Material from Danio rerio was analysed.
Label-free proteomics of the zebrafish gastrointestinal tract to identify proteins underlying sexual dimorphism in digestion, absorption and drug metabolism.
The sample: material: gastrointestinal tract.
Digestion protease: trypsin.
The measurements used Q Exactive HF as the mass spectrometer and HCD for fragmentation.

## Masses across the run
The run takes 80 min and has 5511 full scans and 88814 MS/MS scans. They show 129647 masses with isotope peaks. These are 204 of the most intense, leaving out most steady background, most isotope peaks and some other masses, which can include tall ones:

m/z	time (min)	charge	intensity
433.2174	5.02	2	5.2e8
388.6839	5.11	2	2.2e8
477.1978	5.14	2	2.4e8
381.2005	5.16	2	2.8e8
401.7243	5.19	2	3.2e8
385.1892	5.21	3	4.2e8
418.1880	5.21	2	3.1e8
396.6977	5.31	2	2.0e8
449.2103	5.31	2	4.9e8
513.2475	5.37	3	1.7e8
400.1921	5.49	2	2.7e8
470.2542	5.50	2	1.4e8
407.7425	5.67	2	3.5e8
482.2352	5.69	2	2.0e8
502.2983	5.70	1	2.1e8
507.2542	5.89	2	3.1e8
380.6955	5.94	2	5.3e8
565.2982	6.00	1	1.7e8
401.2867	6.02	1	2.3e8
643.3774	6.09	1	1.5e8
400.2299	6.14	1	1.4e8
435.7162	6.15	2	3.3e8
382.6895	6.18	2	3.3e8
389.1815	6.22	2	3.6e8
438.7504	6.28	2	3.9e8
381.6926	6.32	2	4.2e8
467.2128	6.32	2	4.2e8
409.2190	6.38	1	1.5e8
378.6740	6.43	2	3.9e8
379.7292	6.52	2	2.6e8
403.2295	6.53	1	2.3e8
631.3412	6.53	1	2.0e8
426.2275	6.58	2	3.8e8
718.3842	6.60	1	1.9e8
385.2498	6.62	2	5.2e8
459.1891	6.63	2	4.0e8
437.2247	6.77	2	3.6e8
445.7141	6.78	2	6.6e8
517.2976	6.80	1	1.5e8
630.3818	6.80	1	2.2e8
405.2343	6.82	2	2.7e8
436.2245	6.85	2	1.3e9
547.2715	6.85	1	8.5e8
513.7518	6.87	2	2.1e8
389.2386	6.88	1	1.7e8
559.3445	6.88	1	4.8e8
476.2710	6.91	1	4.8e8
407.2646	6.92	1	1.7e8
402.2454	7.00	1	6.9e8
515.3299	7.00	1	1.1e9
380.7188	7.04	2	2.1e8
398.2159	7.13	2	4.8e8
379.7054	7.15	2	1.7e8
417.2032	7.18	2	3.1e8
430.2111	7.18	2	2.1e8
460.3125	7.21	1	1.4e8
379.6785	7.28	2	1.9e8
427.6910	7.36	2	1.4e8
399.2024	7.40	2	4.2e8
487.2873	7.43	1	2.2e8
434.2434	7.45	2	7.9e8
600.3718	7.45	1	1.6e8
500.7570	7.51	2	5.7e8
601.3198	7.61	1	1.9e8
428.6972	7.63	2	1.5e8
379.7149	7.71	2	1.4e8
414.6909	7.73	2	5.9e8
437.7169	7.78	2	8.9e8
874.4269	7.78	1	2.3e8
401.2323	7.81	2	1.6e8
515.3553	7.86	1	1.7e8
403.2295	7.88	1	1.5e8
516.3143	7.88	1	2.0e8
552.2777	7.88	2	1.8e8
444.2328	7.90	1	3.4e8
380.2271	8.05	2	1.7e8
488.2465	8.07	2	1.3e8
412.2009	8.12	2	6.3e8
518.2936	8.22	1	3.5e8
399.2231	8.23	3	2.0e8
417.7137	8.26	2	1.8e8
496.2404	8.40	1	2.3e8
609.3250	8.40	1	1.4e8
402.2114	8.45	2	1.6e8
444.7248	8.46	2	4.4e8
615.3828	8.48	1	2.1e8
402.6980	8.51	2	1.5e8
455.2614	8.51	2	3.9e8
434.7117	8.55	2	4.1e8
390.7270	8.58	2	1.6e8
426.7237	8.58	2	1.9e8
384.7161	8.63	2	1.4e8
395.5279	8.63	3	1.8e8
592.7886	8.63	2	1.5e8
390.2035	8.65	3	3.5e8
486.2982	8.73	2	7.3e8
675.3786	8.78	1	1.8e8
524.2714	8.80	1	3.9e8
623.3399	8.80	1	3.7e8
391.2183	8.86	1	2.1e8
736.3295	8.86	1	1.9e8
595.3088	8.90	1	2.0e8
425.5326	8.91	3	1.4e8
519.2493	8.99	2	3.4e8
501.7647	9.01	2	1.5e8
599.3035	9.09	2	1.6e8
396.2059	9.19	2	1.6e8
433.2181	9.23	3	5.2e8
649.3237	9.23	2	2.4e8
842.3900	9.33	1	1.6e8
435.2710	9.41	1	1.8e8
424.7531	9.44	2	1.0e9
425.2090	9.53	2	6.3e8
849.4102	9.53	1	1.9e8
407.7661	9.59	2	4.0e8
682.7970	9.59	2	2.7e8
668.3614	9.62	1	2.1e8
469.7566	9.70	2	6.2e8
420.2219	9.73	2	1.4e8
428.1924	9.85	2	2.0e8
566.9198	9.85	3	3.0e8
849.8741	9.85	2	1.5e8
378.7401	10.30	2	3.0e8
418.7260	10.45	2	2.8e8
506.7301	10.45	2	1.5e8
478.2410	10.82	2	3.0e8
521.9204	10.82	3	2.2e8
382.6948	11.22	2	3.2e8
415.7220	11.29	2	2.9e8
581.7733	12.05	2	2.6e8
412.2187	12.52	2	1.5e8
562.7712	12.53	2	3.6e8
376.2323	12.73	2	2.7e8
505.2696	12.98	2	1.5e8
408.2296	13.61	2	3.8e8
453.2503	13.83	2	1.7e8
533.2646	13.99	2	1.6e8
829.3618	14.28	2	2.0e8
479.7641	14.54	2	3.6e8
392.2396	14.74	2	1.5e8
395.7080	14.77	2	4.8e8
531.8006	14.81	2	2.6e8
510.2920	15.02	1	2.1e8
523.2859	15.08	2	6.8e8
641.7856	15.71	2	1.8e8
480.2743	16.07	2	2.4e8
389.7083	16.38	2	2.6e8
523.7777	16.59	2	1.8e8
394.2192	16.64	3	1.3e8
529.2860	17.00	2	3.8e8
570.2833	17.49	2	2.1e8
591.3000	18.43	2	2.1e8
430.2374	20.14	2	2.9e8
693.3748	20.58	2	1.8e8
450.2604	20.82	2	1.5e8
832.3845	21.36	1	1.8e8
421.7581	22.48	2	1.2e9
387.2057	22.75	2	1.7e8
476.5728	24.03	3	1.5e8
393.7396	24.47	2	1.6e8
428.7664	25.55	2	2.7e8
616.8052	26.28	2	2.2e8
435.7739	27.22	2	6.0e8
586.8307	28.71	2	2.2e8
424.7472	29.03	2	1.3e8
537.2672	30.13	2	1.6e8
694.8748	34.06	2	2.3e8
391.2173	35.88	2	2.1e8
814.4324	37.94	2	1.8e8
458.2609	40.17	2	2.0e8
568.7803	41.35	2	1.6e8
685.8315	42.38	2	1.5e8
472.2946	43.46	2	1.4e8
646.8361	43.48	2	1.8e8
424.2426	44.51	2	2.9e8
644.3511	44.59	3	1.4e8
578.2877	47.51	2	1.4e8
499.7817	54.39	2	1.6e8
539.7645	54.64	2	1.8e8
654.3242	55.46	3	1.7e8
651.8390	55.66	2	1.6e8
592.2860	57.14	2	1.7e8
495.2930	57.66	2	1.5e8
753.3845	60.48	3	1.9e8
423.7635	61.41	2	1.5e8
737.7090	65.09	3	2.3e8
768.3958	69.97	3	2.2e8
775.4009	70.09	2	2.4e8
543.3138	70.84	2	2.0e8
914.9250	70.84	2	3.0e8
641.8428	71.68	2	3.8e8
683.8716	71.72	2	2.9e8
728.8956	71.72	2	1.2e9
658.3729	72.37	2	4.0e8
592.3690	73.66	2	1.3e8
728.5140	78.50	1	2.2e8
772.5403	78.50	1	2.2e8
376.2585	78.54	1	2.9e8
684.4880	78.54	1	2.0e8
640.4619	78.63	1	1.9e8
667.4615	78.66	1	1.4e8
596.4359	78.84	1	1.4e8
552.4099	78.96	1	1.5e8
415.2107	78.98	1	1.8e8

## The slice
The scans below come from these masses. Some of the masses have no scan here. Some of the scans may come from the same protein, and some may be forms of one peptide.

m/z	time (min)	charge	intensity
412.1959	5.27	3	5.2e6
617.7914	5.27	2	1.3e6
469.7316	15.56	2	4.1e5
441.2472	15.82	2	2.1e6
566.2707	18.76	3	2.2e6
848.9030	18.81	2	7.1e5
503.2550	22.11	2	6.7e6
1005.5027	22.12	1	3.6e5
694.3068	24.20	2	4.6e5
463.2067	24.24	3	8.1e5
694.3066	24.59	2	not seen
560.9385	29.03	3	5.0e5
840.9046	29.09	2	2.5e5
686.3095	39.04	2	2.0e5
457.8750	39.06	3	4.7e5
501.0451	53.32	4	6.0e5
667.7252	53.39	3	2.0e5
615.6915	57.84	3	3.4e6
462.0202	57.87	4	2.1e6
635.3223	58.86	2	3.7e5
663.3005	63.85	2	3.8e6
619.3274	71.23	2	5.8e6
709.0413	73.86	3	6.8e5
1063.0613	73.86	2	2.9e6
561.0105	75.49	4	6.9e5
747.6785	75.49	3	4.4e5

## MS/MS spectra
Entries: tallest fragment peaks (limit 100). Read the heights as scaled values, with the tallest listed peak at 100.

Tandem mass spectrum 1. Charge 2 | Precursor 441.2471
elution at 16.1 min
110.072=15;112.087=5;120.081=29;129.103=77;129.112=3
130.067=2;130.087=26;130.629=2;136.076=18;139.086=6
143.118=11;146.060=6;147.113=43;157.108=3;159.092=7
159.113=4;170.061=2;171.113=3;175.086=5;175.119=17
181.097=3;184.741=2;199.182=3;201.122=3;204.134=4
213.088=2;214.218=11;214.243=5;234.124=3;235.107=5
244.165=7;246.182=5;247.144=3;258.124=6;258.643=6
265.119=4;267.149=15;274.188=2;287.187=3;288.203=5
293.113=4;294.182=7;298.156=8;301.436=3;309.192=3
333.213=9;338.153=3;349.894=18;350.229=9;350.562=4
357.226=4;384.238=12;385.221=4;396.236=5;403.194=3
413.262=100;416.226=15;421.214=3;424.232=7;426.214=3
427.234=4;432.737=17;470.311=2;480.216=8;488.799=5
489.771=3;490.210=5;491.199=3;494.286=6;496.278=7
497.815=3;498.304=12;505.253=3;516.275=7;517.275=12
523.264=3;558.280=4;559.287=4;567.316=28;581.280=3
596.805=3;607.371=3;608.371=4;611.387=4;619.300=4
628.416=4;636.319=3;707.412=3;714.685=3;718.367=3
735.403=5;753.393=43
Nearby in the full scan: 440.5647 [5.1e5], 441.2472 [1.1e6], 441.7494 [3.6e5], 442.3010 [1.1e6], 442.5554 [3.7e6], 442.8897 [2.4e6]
Assignment: KWAYSVK
Probability correct: 0.99
Other contenders: -
What each peak is: {"129.103": "y1-18", "130.087": "y1-17", "136.076": "imm. Y", "147.113": "y1", "159.092": "imm. W", "246.182": "y2", "287.187": "a2", "298.156": "b2-17", "333.213": "y3", "432.737": "p-17^2+", "496.278": "y4", "567.316": "y5", "636.319": "b5", "753.393": "y6"}

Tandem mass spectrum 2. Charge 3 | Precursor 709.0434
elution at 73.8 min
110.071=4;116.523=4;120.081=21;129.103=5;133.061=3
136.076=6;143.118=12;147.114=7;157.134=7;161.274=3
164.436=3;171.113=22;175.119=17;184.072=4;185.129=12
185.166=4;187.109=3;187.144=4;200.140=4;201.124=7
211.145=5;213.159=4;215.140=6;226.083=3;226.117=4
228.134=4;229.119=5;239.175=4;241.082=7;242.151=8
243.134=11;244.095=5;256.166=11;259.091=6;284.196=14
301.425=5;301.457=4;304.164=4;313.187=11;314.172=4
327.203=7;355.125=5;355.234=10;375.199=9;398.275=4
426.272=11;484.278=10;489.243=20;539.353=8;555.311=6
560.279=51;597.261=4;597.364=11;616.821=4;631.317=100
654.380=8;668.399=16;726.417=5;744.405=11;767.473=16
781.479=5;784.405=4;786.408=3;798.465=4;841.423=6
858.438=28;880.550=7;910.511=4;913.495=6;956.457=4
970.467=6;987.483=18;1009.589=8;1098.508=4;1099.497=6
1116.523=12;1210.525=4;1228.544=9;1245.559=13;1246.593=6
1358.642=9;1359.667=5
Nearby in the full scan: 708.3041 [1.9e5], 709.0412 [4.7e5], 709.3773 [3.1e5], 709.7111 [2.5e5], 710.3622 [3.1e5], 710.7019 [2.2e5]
Assignment: VAIAALEVLEEENLAANAER
Probability correct: 0.99
Other contenders: -
What each peak is: {"143.118": "a2", "157.134": "int AI-28", "171.113": "b2", "175.119": "y1", "185.129": "int AI", "185.166": "int VL-28", "200.140": "int NL-28", "201.124": "int EV-28", "213.159": "int VL", "215.140": "int LE-28", "226.083": "int EN-18", "228.134": "int NL", "229.119": "int EV", "241.082": "int EE-18", "243.134": "int LE", "244.095": "int EN", "256.166": "int AIA", "259.091": "int EE", "284.196": "b3", "304.164": "y2", "314.172": "int ALE", "327.203": "int AIAA", "355.234": "b4", "375.199": "y3", "398.275": "a5", "426.272": "b5", "489.243": "y4", "539.353": "b6", "560.279": "y5", "631.317": "y6", "668.399": "b7", "744.405": "y7", "767.473": "b8", "841.423": "y8-17", "858.438": "y8", "880.550": "b9", "970.467": "y9-17", "987.483": "y9", "1009.589": "b10", "1098.508": "y10-18", "1099.497": "y10-17", "1116.523": "y10", "1228.544": "y11-17", "1245.559": "y11", "1358.642": "y12"}

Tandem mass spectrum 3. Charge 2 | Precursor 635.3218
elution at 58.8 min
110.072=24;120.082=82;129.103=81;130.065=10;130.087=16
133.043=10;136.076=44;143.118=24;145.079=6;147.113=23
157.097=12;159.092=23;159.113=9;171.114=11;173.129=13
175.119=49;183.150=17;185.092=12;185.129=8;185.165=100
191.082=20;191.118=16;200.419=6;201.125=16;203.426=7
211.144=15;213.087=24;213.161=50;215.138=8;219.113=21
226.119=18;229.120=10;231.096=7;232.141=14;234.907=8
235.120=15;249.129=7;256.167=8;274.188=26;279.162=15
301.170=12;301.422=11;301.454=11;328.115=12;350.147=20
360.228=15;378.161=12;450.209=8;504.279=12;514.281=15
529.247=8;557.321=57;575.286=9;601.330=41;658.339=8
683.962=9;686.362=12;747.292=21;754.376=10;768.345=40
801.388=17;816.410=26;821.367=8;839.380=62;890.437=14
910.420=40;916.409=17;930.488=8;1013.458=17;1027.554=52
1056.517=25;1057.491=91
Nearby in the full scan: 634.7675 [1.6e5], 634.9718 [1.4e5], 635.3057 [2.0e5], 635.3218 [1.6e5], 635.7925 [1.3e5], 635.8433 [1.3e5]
Assignment: IVFAAGNFW[+31.9898]GR
Probability correct: 0.90
Other contenders: -
What each peak is: {"120.082": "imm. F", "159.092": "imm. W", "175.119": "y1", "185.165": "a2", "213.161": "b2", "232.141": "y2", "360.228": "b3", "450.209": "y3", "529.247": "y9^2+", "768.345": "y6", "839.380": "y7", "910.420": "y8", "1057.491": "y9"}

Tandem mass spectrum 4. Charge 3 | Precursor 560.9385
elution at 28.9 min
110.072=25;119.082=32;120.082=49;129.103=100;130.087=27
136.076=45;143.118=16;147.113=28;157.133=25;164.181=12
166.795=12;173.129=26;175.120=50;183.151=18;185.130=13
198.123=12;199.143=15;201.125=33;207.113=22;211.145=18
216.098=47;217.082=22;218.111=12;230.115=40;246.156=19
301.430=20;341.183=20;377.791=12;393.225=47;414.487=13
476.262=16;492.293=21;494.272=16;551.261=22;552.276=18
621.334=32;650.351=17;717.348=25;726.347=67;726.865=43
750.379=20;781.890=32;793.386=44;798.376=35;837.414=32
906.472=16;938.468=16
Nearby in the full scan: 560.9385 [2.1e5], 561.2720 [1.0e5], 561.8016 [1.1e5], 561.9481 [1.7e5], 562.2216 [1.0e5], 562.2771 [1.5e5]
Assignment: TQERPMTSEEVFAR
Probability correct: 0.99
Other contenders: -
What each peak is: {"120.082": "imm. F", "175.120": "y1", "230.115": "b2", "246.156": "y2", "393.225": "y3", "492.293": "y4", "621.334": "y5", "717.348": "y12-18^2+", "726.347": "y12^2+", "750.379": "y6", "837.414": "y7", "938.468": "y8"}

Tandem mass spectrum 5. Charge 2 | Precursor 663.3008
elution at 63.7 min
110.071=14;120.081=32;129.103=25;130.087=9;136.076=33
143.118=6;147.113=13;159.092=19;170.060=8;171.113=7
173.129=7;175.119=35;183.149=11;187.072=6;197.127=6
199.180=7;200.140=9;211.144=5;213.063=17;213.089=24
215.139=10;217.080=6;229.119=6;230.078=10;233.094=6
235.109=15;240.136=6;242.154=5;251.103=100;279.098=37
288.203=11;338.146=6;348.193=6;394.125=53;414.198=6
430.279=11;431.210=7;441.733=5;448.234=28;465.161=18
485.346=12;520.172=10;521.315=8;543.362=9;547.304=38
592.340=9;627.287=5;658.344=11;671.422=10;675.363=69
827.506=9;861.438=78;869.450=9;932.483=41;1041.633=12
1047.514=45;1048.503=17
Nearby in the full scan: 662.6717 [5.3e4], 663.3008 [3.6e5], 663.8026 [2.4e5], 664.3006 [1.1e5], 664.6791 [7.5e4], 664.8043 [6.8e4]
Assignment: DYDAWQVC[+57.0215]LR
Probability correct: 0.99
Other contenders: -
What each peak is: {"136.076": "imm. Y", "159.092": "imm. W", "175.119": "y1", "187.072": "int DA", "251.103": "a2", "279.098": "b2", "288.203": "y2", "394.125": "b3", "431.210": "y3-17", "448.234": "y3", "465.161": "b4", "547.304": "y4", "675.363": "y5", "861.438": "y6", "932.483": "y7", "1047.514": "y8"}

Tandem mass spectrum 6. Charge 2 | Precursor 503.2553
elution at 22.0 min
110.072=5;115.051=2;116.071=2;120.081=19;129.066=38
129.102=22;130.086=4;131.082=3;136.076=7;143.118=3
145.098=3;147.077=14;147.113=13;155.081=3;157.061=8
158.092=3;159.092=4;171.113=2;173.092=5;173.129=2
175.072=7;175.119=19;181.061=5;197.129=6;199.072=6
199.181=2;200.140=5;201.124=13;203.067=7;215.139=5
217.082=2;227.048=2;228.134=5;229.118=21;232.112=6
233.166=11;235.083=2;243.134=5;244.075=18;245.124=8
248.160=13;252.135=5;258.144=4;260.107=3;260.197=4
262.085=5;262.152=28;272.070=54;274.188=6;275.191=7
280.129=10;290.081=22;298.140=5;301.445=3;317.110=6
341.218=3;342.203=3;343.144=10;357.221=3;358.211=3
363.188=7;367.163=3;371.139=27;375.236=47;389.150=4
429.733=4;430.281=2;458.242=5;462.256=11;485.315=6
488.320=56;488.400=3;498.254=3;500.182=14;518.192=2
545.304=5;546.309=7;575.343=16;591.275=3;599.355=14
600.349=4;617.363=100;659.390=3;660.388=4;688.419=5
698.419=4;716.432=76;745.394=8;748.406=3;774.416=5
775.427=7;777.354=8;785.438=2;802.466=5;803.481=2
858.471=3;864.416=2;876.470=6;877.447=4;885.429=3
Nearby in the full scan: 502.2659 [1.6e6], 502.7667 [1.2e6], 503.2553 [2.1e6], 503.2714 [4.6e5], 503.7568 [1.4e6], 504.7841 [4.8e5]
Assignment: EC[+57.0215]VEIISR
Probability correct: 0.99
Other contenders: -
What each peak is: {"158.092": "y1-17", "173.129": "int IS-28", "175.119": "y1", "201.124": "int IS", "215.139": "int EI-28", "229.118": "int VE", "232.112": "int C[+57.0215]V-28", "243.134": "int EI", "245.124": "y2-17", "260.107": "int C[+57.0215]V", "262.085": "a2", "262.152": "y2", "272.070": "b2-18", "290.081": "b2", "342.203": "int VEI", "357.221": "y3-18", "358.211": "y3-17", "371.139": "b3-18", "375.236": "y3", "389.150": "b3", "429.733": "y7-18^2+", "488.320": "y4", "500.182": "b4-18", "518.192": "b4", "599.355": "y5-18", "617.363": "y5", "698.419": "y6-18", "716.432": "y6", "876.470": "y7"}

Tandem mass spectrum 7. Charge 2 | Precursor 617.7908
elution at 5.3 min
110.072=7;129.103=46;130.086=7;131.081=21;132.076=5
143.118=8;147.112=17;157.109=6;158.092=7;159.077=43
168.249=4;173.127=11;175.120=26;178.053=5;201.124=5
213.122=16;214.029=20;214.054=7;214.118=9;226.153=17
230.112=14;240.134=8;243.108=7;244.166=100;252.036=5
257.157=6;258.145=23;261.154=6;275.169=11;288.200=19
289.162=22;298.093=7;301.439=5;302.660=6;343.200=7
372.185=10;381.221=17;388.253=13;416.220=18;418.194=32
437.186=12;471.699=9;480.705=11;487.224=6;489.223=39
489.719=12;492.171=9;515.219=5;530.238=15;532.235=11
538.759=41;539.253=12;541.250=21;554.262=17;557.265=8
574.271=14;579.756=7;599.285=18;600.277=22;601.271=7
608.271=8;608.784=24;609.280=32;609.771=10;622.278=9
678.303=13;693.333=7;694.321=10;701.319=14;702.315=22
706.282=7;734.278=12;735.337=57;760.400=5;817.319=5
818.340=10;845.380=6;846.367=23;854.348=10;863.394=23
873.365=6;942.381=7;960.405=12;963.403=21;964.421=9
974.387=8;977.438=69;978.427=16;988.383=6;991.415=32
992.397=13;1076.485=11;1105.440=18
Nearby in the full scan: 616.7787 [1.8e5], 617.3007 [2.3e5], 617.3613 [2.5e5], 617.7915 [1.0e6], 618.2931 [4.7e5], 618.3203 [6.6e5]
Assignment: SAVNQGHC[+57.0215]HPK
Probability correct: 0.99
Other contenders: -
What each peak is: {"110.072": "imm. H", "129.103": "y1-18", "130.086": "y1-17", "131.081": "a2", "147.112": "y1", "159.077": "b2", "214.118": "int VN", "226.153": "y2-18", "240.134": "b3-18", "243.108": "int NQ", "244.166": "y2", "258.145": "b3", "298.093": "int HC[+57.0215]", "372.185": "b4", "381.221": "y3", "437.186": "int NQGH", "480.705": "y8-17^2+", "489.223": "y8^2+", "492.171": "int GHC[+57.0215]H", "530.238": "y9-17^2+", "538.759": "y9^2+", "539.253": "b6-18", "541.250": "y4", "557.265": "b6", "574.271": "y10^2+", "608.784": "p-18^2+", "609.280": "p-17^2+", "678.303": "y5", "694.321": "b7", "735.337": "y6", "846.367": "y7-17", "854.348": "b8", "863.394": "y7", "960.405": "y8-17", "974.387": "b9-17", "977.438": "y8", "991.415": "b9", "1076.485": "y9"}

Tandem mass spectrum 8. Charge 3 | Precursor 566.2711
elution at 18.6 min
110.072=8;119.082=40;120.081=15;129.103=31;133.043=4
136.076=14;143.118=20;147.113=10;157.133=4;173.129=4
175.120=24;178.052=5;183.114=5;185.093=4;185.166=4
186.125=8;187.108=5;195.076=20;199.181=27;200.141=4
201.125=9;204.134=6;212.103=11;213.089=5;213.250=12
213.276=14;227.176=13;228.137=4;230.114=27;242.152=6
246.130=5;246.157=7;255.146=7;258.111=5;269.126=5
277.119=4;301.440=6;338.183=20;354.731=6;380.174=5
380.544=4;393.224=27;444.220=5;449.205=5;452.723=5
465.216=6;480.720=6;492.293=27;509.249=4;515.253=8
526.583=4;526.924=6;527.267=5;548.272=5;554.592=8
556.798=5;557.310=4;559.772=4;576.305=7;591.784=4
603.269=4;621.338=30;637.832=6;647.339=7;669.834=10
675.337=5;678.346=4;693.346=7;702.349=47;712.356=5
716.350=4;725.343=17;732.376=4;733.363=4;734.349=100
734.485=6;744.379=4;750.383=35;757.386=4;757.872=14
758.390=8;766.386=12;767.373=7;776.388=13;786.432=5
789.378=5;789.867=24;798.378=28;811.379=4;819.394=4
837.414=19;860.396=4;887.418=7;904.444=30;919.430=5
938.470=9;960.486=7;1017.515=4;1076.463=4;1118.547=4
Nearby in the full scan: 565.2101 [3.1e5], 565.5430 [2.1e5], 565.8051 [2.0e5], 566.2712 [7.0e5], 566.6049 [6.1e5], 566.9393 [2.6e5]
Against scan 4, the neutral mass is about 16.00 Da heavier. The peaks in common include that scan's y1, y2, y3, y4, y5, y6, y7 and y8. Moved by the same mass, divided by the ion's charge: scan 4's y12^2+ to 734.349.
Assignment: TQERPM[+15.9949]TSEEVFAR
Probability correct: 0.99
Other contenders: -
What each peak is: {"120.081": "imm. F", "175.120": "y1", "212.103": "b2-18", "213.089": "b2-17", "230.114": "b2", "246.157": "y2", "258.111": "int QE", "380.174": "b6^2+", "393.224": "y3", "465.216": "b8-18^2+", "492.293": "y4", "515.253": "b4", "591.784": "y10^2+", "603.269": "b10^2+", "621.338": "y5", "637.832": "y11-64^2+", "669.834": "y11^2+", "702.349": "y12-64^2+", "725.343": "y12-18^2+", "732.376": "y6-18", "733.363": "y6-17", "734.349": "y12^2+", "750.383": "y6", "766.386": "y13-64^2+", "789.378": "y13-18^2+", "789.867": "y13-17^2+", "798.378": "y13^2+", "819.394": "y7-18", "837.414": "y7", "860.396": "b7", "938.470": "y8", "1076.463": "b9", "1118.547": "y10-64"}

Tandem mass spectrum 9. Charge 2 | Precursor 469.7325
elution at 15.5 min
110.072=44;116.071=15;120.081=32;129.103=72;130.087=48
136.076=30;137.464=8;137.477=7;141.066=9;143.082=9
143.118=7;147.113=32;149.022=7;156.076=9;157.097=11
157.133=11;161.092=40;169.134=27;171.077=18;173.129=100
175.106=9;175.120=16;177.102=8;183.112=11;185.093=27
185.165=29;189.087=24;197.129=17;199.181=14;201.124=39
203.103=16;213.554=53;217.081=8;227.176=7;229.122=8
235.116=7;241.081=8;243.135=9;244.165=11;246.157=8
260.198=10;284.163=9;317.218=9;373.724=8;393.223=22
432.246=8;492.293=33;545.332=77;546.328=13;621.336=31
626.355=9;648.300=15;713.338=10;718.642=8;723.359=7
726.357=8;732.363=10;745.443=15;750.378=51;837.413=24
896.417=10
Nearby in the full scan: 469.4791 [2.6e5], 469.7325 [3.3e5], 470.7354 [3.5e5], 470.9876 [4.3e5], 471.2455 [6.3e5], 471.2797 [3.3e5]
Against scan 4, this peptide measures about 742.34 Da lighter. Recurring here: that scan's y1, y2, y3, y4, y5, y6 and y7.
Assignment: TSEEVFAR
Probability correct: 0.99
Other contenders: -
What each peak is: {"120.081": "imm. F", "161.092": "a2", "171.077": "b2-18", "175.120": "y1", "189.087": "b2", "246.157": "y2", "393.223": "y3", "492.293": "y4", "621.336": "y5", "732.363": "y6-18", "750.378": "y6", "837.413": "y7"}

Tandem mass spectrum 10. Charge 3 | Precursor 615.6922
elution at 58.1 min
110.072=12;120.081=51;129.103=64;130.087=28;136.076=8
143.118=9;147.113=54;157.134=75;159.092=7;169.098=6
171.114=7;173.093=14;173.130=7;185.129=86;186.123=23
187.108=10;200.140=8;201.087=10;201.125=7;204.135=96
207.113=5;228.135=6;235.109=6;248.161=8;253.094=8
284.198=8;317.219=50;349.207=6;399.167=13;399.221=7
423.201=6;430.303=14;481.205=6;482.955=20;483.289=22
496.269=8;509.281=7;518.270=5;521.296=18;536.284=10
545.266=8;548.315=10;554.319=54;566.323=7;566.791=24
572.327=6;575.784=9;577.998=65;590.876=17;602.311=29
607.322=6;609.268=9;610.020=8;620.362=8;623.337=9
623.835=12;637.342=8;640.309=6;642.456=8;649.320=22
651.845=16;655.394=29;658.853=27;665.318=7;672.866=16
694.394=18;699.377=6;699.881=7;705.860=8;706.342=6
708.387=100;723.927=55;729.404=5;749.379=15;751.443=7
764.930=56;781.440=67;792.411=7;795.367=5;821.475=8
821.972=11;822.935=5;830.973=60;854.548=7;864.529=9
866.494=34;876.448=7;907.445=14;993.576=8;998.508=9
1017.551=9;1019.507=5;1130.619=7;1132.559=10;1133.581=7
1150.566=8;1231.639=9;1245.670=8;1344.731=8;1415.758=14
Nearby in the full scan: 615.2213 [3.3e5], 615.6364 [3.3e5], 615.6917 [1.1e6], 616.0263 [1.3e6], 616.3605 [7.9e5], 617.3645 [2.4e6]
Assignment: LAVDHEAVRPDLVILGK
Probability correct: 0.99
Other contenders: -
What each peak is: {"110.072": "imm. H", "129.103": "y1-18", "130.087": "y1-17", "143.118": "int AV-28", "147.113": "y1", "157.134": "a2", "171.114": "int AV", "173.093": "int EA-28", "185.129": "b2", "186.123": "y2-18", "187.108": "y2-17", "201.087": "int EA", "204.135": "y2", "253.094": "int DH", "284.198": "b3", "317.219": "y3", "399.221": "b4", "423.201": "int AVDH", "430.303": "y4", "481.205": "int VDHE", "496.269": "b9^2+", "518.270": "b5-18", "521.296": "y14^3+", "536.284": "b5", "554.319": "y15^3+", "577.998": "y16^3+", "590.876": "y11^2+", "602.311": "b11^2+", "610.020": "p-17^3+", "642.456": "y6", "655.394": "y12^2+", "658.853": "b12^2+", "699.377": "b13-18^2+", "699.881": "b13-18^2+ isotope", "708.387": "b13^2+", "723.927": "y13^2+", "764.930": "b14^2+", "781.440": "y14^2+", "821.475": "b15^2+", "821.972": "y15-18^2+", "830.973": "y15^2+", "866.494": "y16^2+", "1415.758": "b13"}

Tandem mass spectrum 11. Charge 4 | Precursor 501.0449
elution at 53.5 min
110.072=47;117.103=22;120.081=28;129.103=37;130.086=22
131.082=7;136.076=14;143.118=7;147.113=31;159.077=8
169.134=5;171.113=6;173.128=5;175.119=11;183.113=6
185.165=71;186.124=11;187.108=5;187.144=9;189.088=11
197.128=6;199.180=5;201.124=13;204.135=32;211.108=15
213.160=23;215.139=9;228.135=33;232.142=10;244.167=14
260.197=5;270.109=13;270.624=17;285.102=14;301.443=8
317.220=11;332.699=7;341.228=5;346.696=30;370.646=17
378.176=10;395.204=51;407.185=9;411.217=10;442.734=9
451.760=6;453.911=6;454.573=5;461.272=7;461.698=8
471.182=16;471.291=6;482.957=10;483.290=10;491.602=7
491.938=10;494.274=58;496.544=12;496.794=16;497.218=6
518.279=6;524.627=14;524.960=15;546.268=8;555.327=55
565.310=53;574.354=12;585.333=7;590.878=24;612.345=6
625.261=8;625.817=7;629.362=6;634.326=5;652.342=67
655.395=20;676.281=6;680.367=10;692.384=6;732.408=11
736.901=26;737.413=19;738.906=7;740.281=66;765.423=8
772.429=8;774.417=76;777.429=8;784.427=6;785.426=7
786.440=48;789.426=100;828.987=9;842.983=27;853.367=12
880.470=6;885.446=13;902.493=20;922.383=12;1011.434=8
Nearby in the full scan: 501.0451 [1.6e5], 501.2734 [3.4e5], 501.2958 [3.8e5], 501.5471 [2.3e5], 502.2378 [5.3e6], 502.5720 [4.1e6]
Relative to scan 10, this peptide measures about 156.10 Da heavier. Shared peaks include scan 10's y1, y2, y3, y11^2+ and y12^2+. Shifted by that mass, divided by the ion's charge: scan 10's b2 to 341.228 (b3 here), b4 to 555.327 (b5 here), b5 to 692.384 (b6 here), b11^2+ to 680.367 (b12^2+ here), b12^2+ to 736.901 (b13^2+ here).
Assignment: RLAVDHEAVRPDLVILGK
Probability correct: 0.99
Other contenders: -
What each peak is: {"110.072": "imm. H", "129.103": "y1-18", "130.086": "y1-17", "147.113": "y1", "186.124": "y2-18", "187.108": "y2-17", "204.135": "y2", "317.220": "y3", "341.228": "b3", "346.696": "b6^2+", "411.217": "b7^2+", "453.911": "b12^3+", "482.957": "y13^3+", "483.290": "y13^3+ isotope", "491.602": "b13^3+", "491.938": "b13^3+ isotope", "496.544": "p-18^4+", "496.794": "p-17^4+", "524.627": "b14^3+", "524.960": "b14^3+ isotope", "555.327": "b5", "565.310": "b10-18^2+", "590.878": "y11^2+", "655.395": "y12^2+", "680.367": "b12^2+", "692.384": "b6", "736.901": "b13^2+", "772.429": "y14-18^2+", "777.429": "b14-18^2+", "786.440": "b14^2+", "842.983": "b15^2+"}

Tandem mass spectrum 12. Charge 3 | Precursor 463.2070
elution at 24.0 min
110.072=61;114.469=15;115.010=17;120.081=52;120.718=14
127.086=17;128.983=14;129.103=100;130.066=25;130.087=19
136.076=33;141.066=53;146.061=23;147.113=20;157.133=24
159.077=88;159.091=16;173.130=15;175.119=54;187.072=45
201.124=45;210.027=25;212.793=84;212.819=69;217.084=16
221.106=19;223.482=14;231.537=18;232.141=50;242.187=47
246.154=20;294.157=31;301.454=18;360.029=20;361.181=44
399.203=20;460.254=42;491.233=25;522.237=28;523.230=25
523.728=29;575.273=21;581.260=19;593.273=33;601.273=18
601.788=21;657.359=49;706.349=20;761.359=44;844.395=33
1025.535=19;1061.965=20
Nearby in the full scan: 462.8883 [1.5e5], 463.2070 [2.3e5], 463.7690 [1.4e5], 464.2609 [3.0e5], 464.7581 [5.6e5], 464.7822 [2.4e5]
Assignment: GEGVHM[+15.9949]WDVEGR
Probability correct: 0.99
Other contenders: -
What each peak is: {"110.072": "imm. H", "159.077": "a2", "159.091": "imm. W", "175.119": "y1", "187.072": "b2", "232.141": "y2", "294.157": "int GVH", "361.181": "y3", "460.254": "y4", "491.233": "y8-64^2+", "523.230": "y8^2+", "523.728": "y8^2+ isotope", "575.273": "y5", "601.273": "y10^2+", "761.359": "y6", "844.395": "y7-64"}

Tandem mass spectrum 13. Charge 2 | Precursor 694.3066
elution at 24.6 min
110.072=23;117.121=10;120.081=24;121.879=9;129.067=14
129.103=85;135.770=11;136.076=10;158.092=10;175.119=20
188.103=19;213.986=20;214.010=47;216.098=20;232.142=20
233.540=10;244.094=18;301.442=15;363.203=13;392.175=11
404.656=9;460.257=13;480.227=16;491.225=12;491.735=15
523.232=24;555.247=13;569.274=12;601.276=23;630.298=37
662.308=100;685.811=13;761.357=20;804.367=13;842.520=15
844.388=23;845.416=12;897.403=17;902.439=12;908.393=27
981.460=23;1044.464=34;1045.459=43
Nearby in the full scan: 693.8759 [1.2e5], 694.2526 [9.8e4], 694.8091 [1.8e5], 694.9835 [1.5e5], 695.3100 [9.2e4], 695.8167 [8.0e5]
Same neutral mass as scan 12, at another charge. The peaks in common include scan 12's y1, y2, y4, y6, y8^2+ and y10^2+.
Assignment: GEGVHM[+15.9949]WDVEGR
Probability correct: 0.99
Other contenders: -
What each peak is: {"110.072": "imm. H", "158.092": "y1-17", "175.119": "y1", "216.098": "a3", "232.142": "y2", "244.094": "b3", "460.257": "y4", "480.227": "b5", "523.232": "y8^2+", "569.274": "y10-64^2+", "601.276": "y10^2+", "662.308": "p-64^2+", "761.357": "y6", "908.393": "y7", "981.460": "y8-64", "1045.459": "y8"}

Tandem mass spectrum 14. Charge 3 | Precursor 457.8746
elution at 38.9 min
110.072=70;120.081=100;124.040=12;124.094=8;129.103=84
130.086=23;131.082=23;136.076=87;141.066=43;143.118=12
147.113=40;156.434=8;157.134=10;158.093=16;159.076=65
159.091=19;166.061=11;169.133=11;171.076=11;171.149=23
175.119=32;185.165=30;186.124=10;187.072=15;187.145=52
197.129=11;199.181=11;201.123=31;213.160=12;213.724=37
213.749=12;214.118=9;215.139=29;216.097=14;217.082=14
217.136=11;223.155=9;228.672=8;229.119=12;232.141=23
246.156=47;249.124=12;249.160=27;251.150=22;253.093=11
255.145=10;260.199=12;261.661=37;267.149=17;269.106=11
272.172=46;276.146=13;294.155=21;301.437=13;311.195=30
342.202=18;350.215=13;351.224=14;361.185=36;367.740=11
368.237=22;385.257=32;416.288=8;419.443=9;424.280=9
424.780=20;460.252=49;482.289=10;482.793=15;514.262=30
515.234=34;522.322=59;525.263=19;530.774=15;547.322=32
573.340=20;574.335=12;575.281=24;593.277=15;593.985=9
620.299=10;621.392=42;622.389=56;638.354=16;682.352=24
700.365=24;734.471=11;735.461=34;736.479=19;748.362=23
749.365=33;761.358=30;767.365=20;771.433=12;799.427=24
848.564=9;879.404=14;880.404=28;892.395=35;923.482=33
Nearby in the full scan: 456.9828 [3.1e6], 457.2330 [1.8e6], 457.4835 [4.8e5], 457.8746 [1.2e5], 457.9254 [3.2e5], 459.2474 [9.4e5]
Compared with scan 13, the neutral mass is about 16.00 Da lighter. The peaks in common include that scan's y1, y2, y4 and y6. Moved by the same mass, divided by the ion's charge: that scan's y7 to 892.395, y8^2+ to 515.234, y10^2+ to 593.277.
Assignment: GEGVHMWDVEGR
Probability correct: 0.99
Other contenders: -
What each peak is: {"110.072": "imm. H", "158.093": "y1-17", "159.076": "a2", "159.091": "imm. W", "175.119": "y1", "187.072": "b2", "216.097": "a3", "232.141": "y2", "361.185": "y3", "460.252": "y4", "515.234": "y8^2+", "575.281": "y5", "593.277": "y10^2+", "761.358": "y6", "892.395": "y7"}

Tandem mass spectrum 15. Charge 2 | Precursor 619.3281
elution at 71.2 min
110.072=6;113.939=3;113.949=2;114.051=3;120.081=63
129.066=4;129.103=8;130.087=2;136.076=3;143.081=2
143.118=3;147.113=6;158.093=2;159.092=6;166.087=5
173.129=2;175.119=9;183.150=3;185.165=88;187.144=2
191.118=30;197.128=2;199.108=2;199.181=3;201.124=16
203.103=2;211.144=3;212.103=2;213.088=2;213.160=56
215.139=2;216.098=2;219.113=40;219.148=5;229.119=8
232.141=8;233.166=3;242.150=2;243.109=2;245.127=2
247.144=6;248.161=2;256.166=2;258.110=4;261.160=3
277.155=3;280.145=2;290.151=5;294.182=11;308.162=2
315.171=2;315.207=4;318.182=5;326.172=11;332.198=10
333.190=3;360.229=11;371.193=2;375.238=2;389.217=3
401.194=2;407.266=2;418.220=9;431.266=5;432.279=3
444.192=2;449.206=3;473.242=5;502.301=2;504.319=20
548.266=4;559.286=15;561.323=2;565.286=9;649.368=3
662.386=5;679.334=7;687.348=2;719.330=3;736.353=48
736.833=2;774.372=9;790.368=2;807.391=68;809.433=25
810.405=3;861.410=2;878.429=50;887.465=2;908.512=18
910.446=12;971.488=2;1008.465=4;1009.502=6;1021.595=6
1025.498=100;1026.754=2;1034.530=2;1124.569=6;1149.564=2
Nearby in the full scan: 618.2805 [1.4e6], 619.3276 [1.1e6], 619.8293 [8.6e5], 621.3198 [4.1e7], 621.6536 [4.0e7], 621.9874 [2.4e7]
Against scan 3, the neutral mass is about 31.99 Da lighter. Recurring here: scan 3's b2, b3, y1 and y2. Moved by the same mass: that scan's y3 to 418.220, y6 to 736.353, y7 to 807.391, y8 to 878.429, y9 to 1025.498.
Assignment: IVFAAGNFWGR
Probability correct: 0.99
Other contenders: -
What each peak is: {"120.081": "imm. F", "129.066": "int AG", "143.081": "int AA", "158.093": "y1-17", "159.092": "imm. W", "175.119": "y1", "185.165": "a2", "191.118": "int FA-28", "213.160": "b2", "219.113": "int FA", "219.148": "int VF-28", "232.141": "y2", "243.109": "int AGN", "247.144": "int VF", "290.151": "int FAA", "318.182": "int VFA", "360.229": "b3", "389.217": "int VFAA", "401.194": "y3-17", "418.220": "y3", "431.266": "b4", "502.301": "b5", "548.266": "y4-17", "565.286": "y4", "679.334": "y5", "719.330": "y6-17", "736.353": "y6", "790.368": "y7-17", "807.391": "y7", "861.410": "y8-17", "878.429": "y8", "1008.465": "y9-17", "1025.498": "y9", "1124.569": "y10"}

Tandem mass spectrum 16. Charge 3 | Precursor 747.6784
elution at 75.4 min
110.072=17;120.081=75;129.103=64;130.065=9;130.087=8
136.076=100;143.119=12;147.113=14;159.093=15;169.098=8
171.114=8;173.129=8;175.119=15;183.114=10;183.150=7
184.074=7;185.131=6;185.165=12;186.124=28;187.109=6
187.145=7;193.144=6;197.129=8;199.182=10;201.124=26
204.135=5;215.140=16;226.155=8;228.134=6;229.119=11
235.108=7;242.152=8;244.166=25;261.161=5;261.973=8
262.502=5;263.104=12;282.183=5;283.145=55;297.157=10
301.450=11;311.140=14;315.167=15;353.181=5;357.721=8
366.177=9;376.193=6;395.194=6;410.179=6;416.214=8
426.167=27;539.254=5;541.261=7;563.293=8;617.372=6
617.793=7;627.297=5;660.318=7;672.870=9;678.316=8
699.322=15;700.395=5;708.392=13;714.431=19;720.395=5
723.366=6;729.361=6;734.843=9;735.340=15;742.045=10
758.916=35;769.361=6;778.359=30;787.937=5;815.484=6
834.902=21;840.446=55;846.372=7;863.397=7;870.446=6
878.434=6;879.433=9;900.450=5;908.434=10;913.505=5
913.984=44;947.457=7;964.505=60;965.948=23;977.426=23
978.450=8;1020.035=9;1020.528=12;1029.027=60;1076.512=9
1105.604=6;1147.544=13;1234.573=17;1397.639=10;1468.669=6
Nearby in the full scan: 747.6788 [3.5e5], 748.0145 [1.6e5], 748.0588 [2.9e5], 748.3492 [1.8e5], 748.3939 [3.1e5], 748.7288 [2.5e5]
Against scan 7, this peptide measures about 1006.45 Da heavier. The peaks in common include that scan's y1, y2, y4, y5, y6 and y7.
Assignment: YFDFLSAYSAVNQGHC[+57.0215]HPK
Probability correct: 0.99
Other contenders: -
What each peak is: {"110.072": "imm. H", "120.081": "imm. F", "129.103": "y1-18", "130.087": "y1-17", "136.076": "imm. Y", "147.113": "y1", "226.155": "y2-18", "244.166": "y2", "283.145": "a2", "311.140": "b2", "426.167": "b3", "541.261": "y4", "617.793": "y11^2+", "678.316": "y5", "699.322": "y12^2+", "734.843": "y13^2+", "735.340": "y6", "769.361": "y14-18^2+", "778.359": "y14^2+", "834.902": "y15^2+", "846.372": "y7-17", "863.397": "y7", "908.434": "y16^2+", "965.948": "y17^2+", "1076.512": "y9", "1147.544": "y10", "1234.573": "y11", "1397.639": "y12", "1468.669": "y13"}

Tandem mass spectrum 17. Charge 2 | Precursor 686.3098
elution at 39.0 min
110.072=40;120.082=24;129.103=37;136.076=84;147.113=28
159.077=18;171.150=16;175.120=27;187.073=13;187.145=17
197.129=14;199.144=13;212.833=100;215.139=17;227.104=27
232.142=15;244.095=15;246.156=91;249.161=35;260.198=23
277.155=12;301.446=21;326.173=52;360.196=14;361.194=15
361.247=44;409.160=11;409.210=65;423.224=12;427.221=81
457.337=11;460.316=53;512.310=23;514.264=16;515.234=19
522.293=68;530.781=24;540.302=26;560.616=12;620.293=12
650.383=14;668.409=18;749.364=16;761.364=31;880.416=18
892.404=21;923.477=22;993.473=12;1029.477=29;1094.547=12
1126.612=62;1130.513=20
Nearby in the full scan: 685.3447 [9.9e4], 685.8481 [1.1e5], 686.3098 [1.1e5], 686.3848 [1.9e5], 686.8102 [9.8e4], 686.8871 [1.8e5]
The same neutral mass as scan 14, in a different charge state and at about the same time. The peaks in common include scan 14's b2, y1, y2, y6, y7 and y8^2+.
Assignment: GEGVHMWDVEGR
Probability correct: 0.90
Other contenders: -
What each peak is: {"110.072": "imm. H", "159.077": "a2", "175.120": "y1", "187.073": "b2", "232.142": "y2", "244.095": "b3", "515.234": "y8^2+", "761.364": "y6", "892.404": "y7", "1029.477": "y8"}

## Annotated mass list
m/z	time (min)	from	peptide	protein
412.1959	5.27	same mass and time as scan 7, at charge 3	SAVNQGHC[+57.0215]HPK	oat
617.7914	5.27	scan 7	SAVNQGHC[+57.0215]HPK	oat
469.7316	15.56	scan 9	TSEEVFAR	oat
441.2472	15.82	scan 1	KWAYSVK	oat
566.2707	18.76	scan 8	TQERPM[+15.9949]TSEEVFAR	oat
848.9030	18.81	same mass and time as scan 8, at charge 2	TQERPM[+15.9949]TSEEVFAR	oat
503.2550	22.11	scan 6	EC[+57.0215]VEIISR	oat
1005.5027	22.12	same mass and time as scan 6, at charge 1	EC[+57.0215]VEIISR	oat
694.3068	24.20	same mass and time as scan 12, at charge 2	GEGVHM[+15.9949]WDVEGR	oat
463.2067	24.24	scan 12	GEGVHM[+15.9949]WDVEGR	oat
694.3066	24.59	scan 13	GEGVHM[+15.9949]WDVEGR	oat
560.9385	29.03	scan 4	TQERPMTSEEVFAR	oat
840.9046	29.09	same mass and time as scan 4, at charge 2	TQERPMTSEEVFAR	oat
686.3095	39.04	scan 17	GEGVHMWDVEGR	oat
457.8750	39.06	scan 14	GEGVHMWDVEGR	oat
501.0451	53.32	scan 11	RLAVDHEAVRPDLVILGK	oat
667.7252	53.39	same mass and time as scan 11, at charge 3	RLAVDHEAVRPDLVILGK	oat
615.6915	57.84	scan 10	LAVDHEAVRPDLVILGK	oat
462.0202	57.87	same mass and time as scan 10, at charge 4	LAVDHEAVRPDLVILGK	oat
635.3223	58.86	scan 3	IVFAAGNFW[+31.9898]GR	oat
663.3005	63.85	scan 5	DYDAWQVC[+57.0215]LR	oat
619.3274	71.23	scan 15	IVFAAGNFWGR	oat
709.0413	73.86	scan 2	VAIAALEVLEEENLAANAER	oat
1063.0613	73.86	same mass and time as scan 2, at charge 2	VAIAALEVLEEENLAANAER	oat
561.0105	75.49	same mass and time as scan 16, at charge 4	YFDFLSAYSAVNQGHC[+57.0215]HPK	oat
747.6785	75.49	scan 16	YFDFLSAYSAVNQGHC[+57.0215]HPK	oat

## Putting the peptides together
- Scans 1, 2, 3, 4, 5, 6, 7, 8, 9, 10, 11, 12, 13, 14, 15, 16 and 17: 12 peptides of Ornithine aminotransferase, mitochondrial isoform X1 (oat, A0AC58GW67). These scans cover residues 38-51, 70-81, 83-101, 160-166, 175-185, 280-297, 337-356, 392-401 and 432-439 of its 444 residues.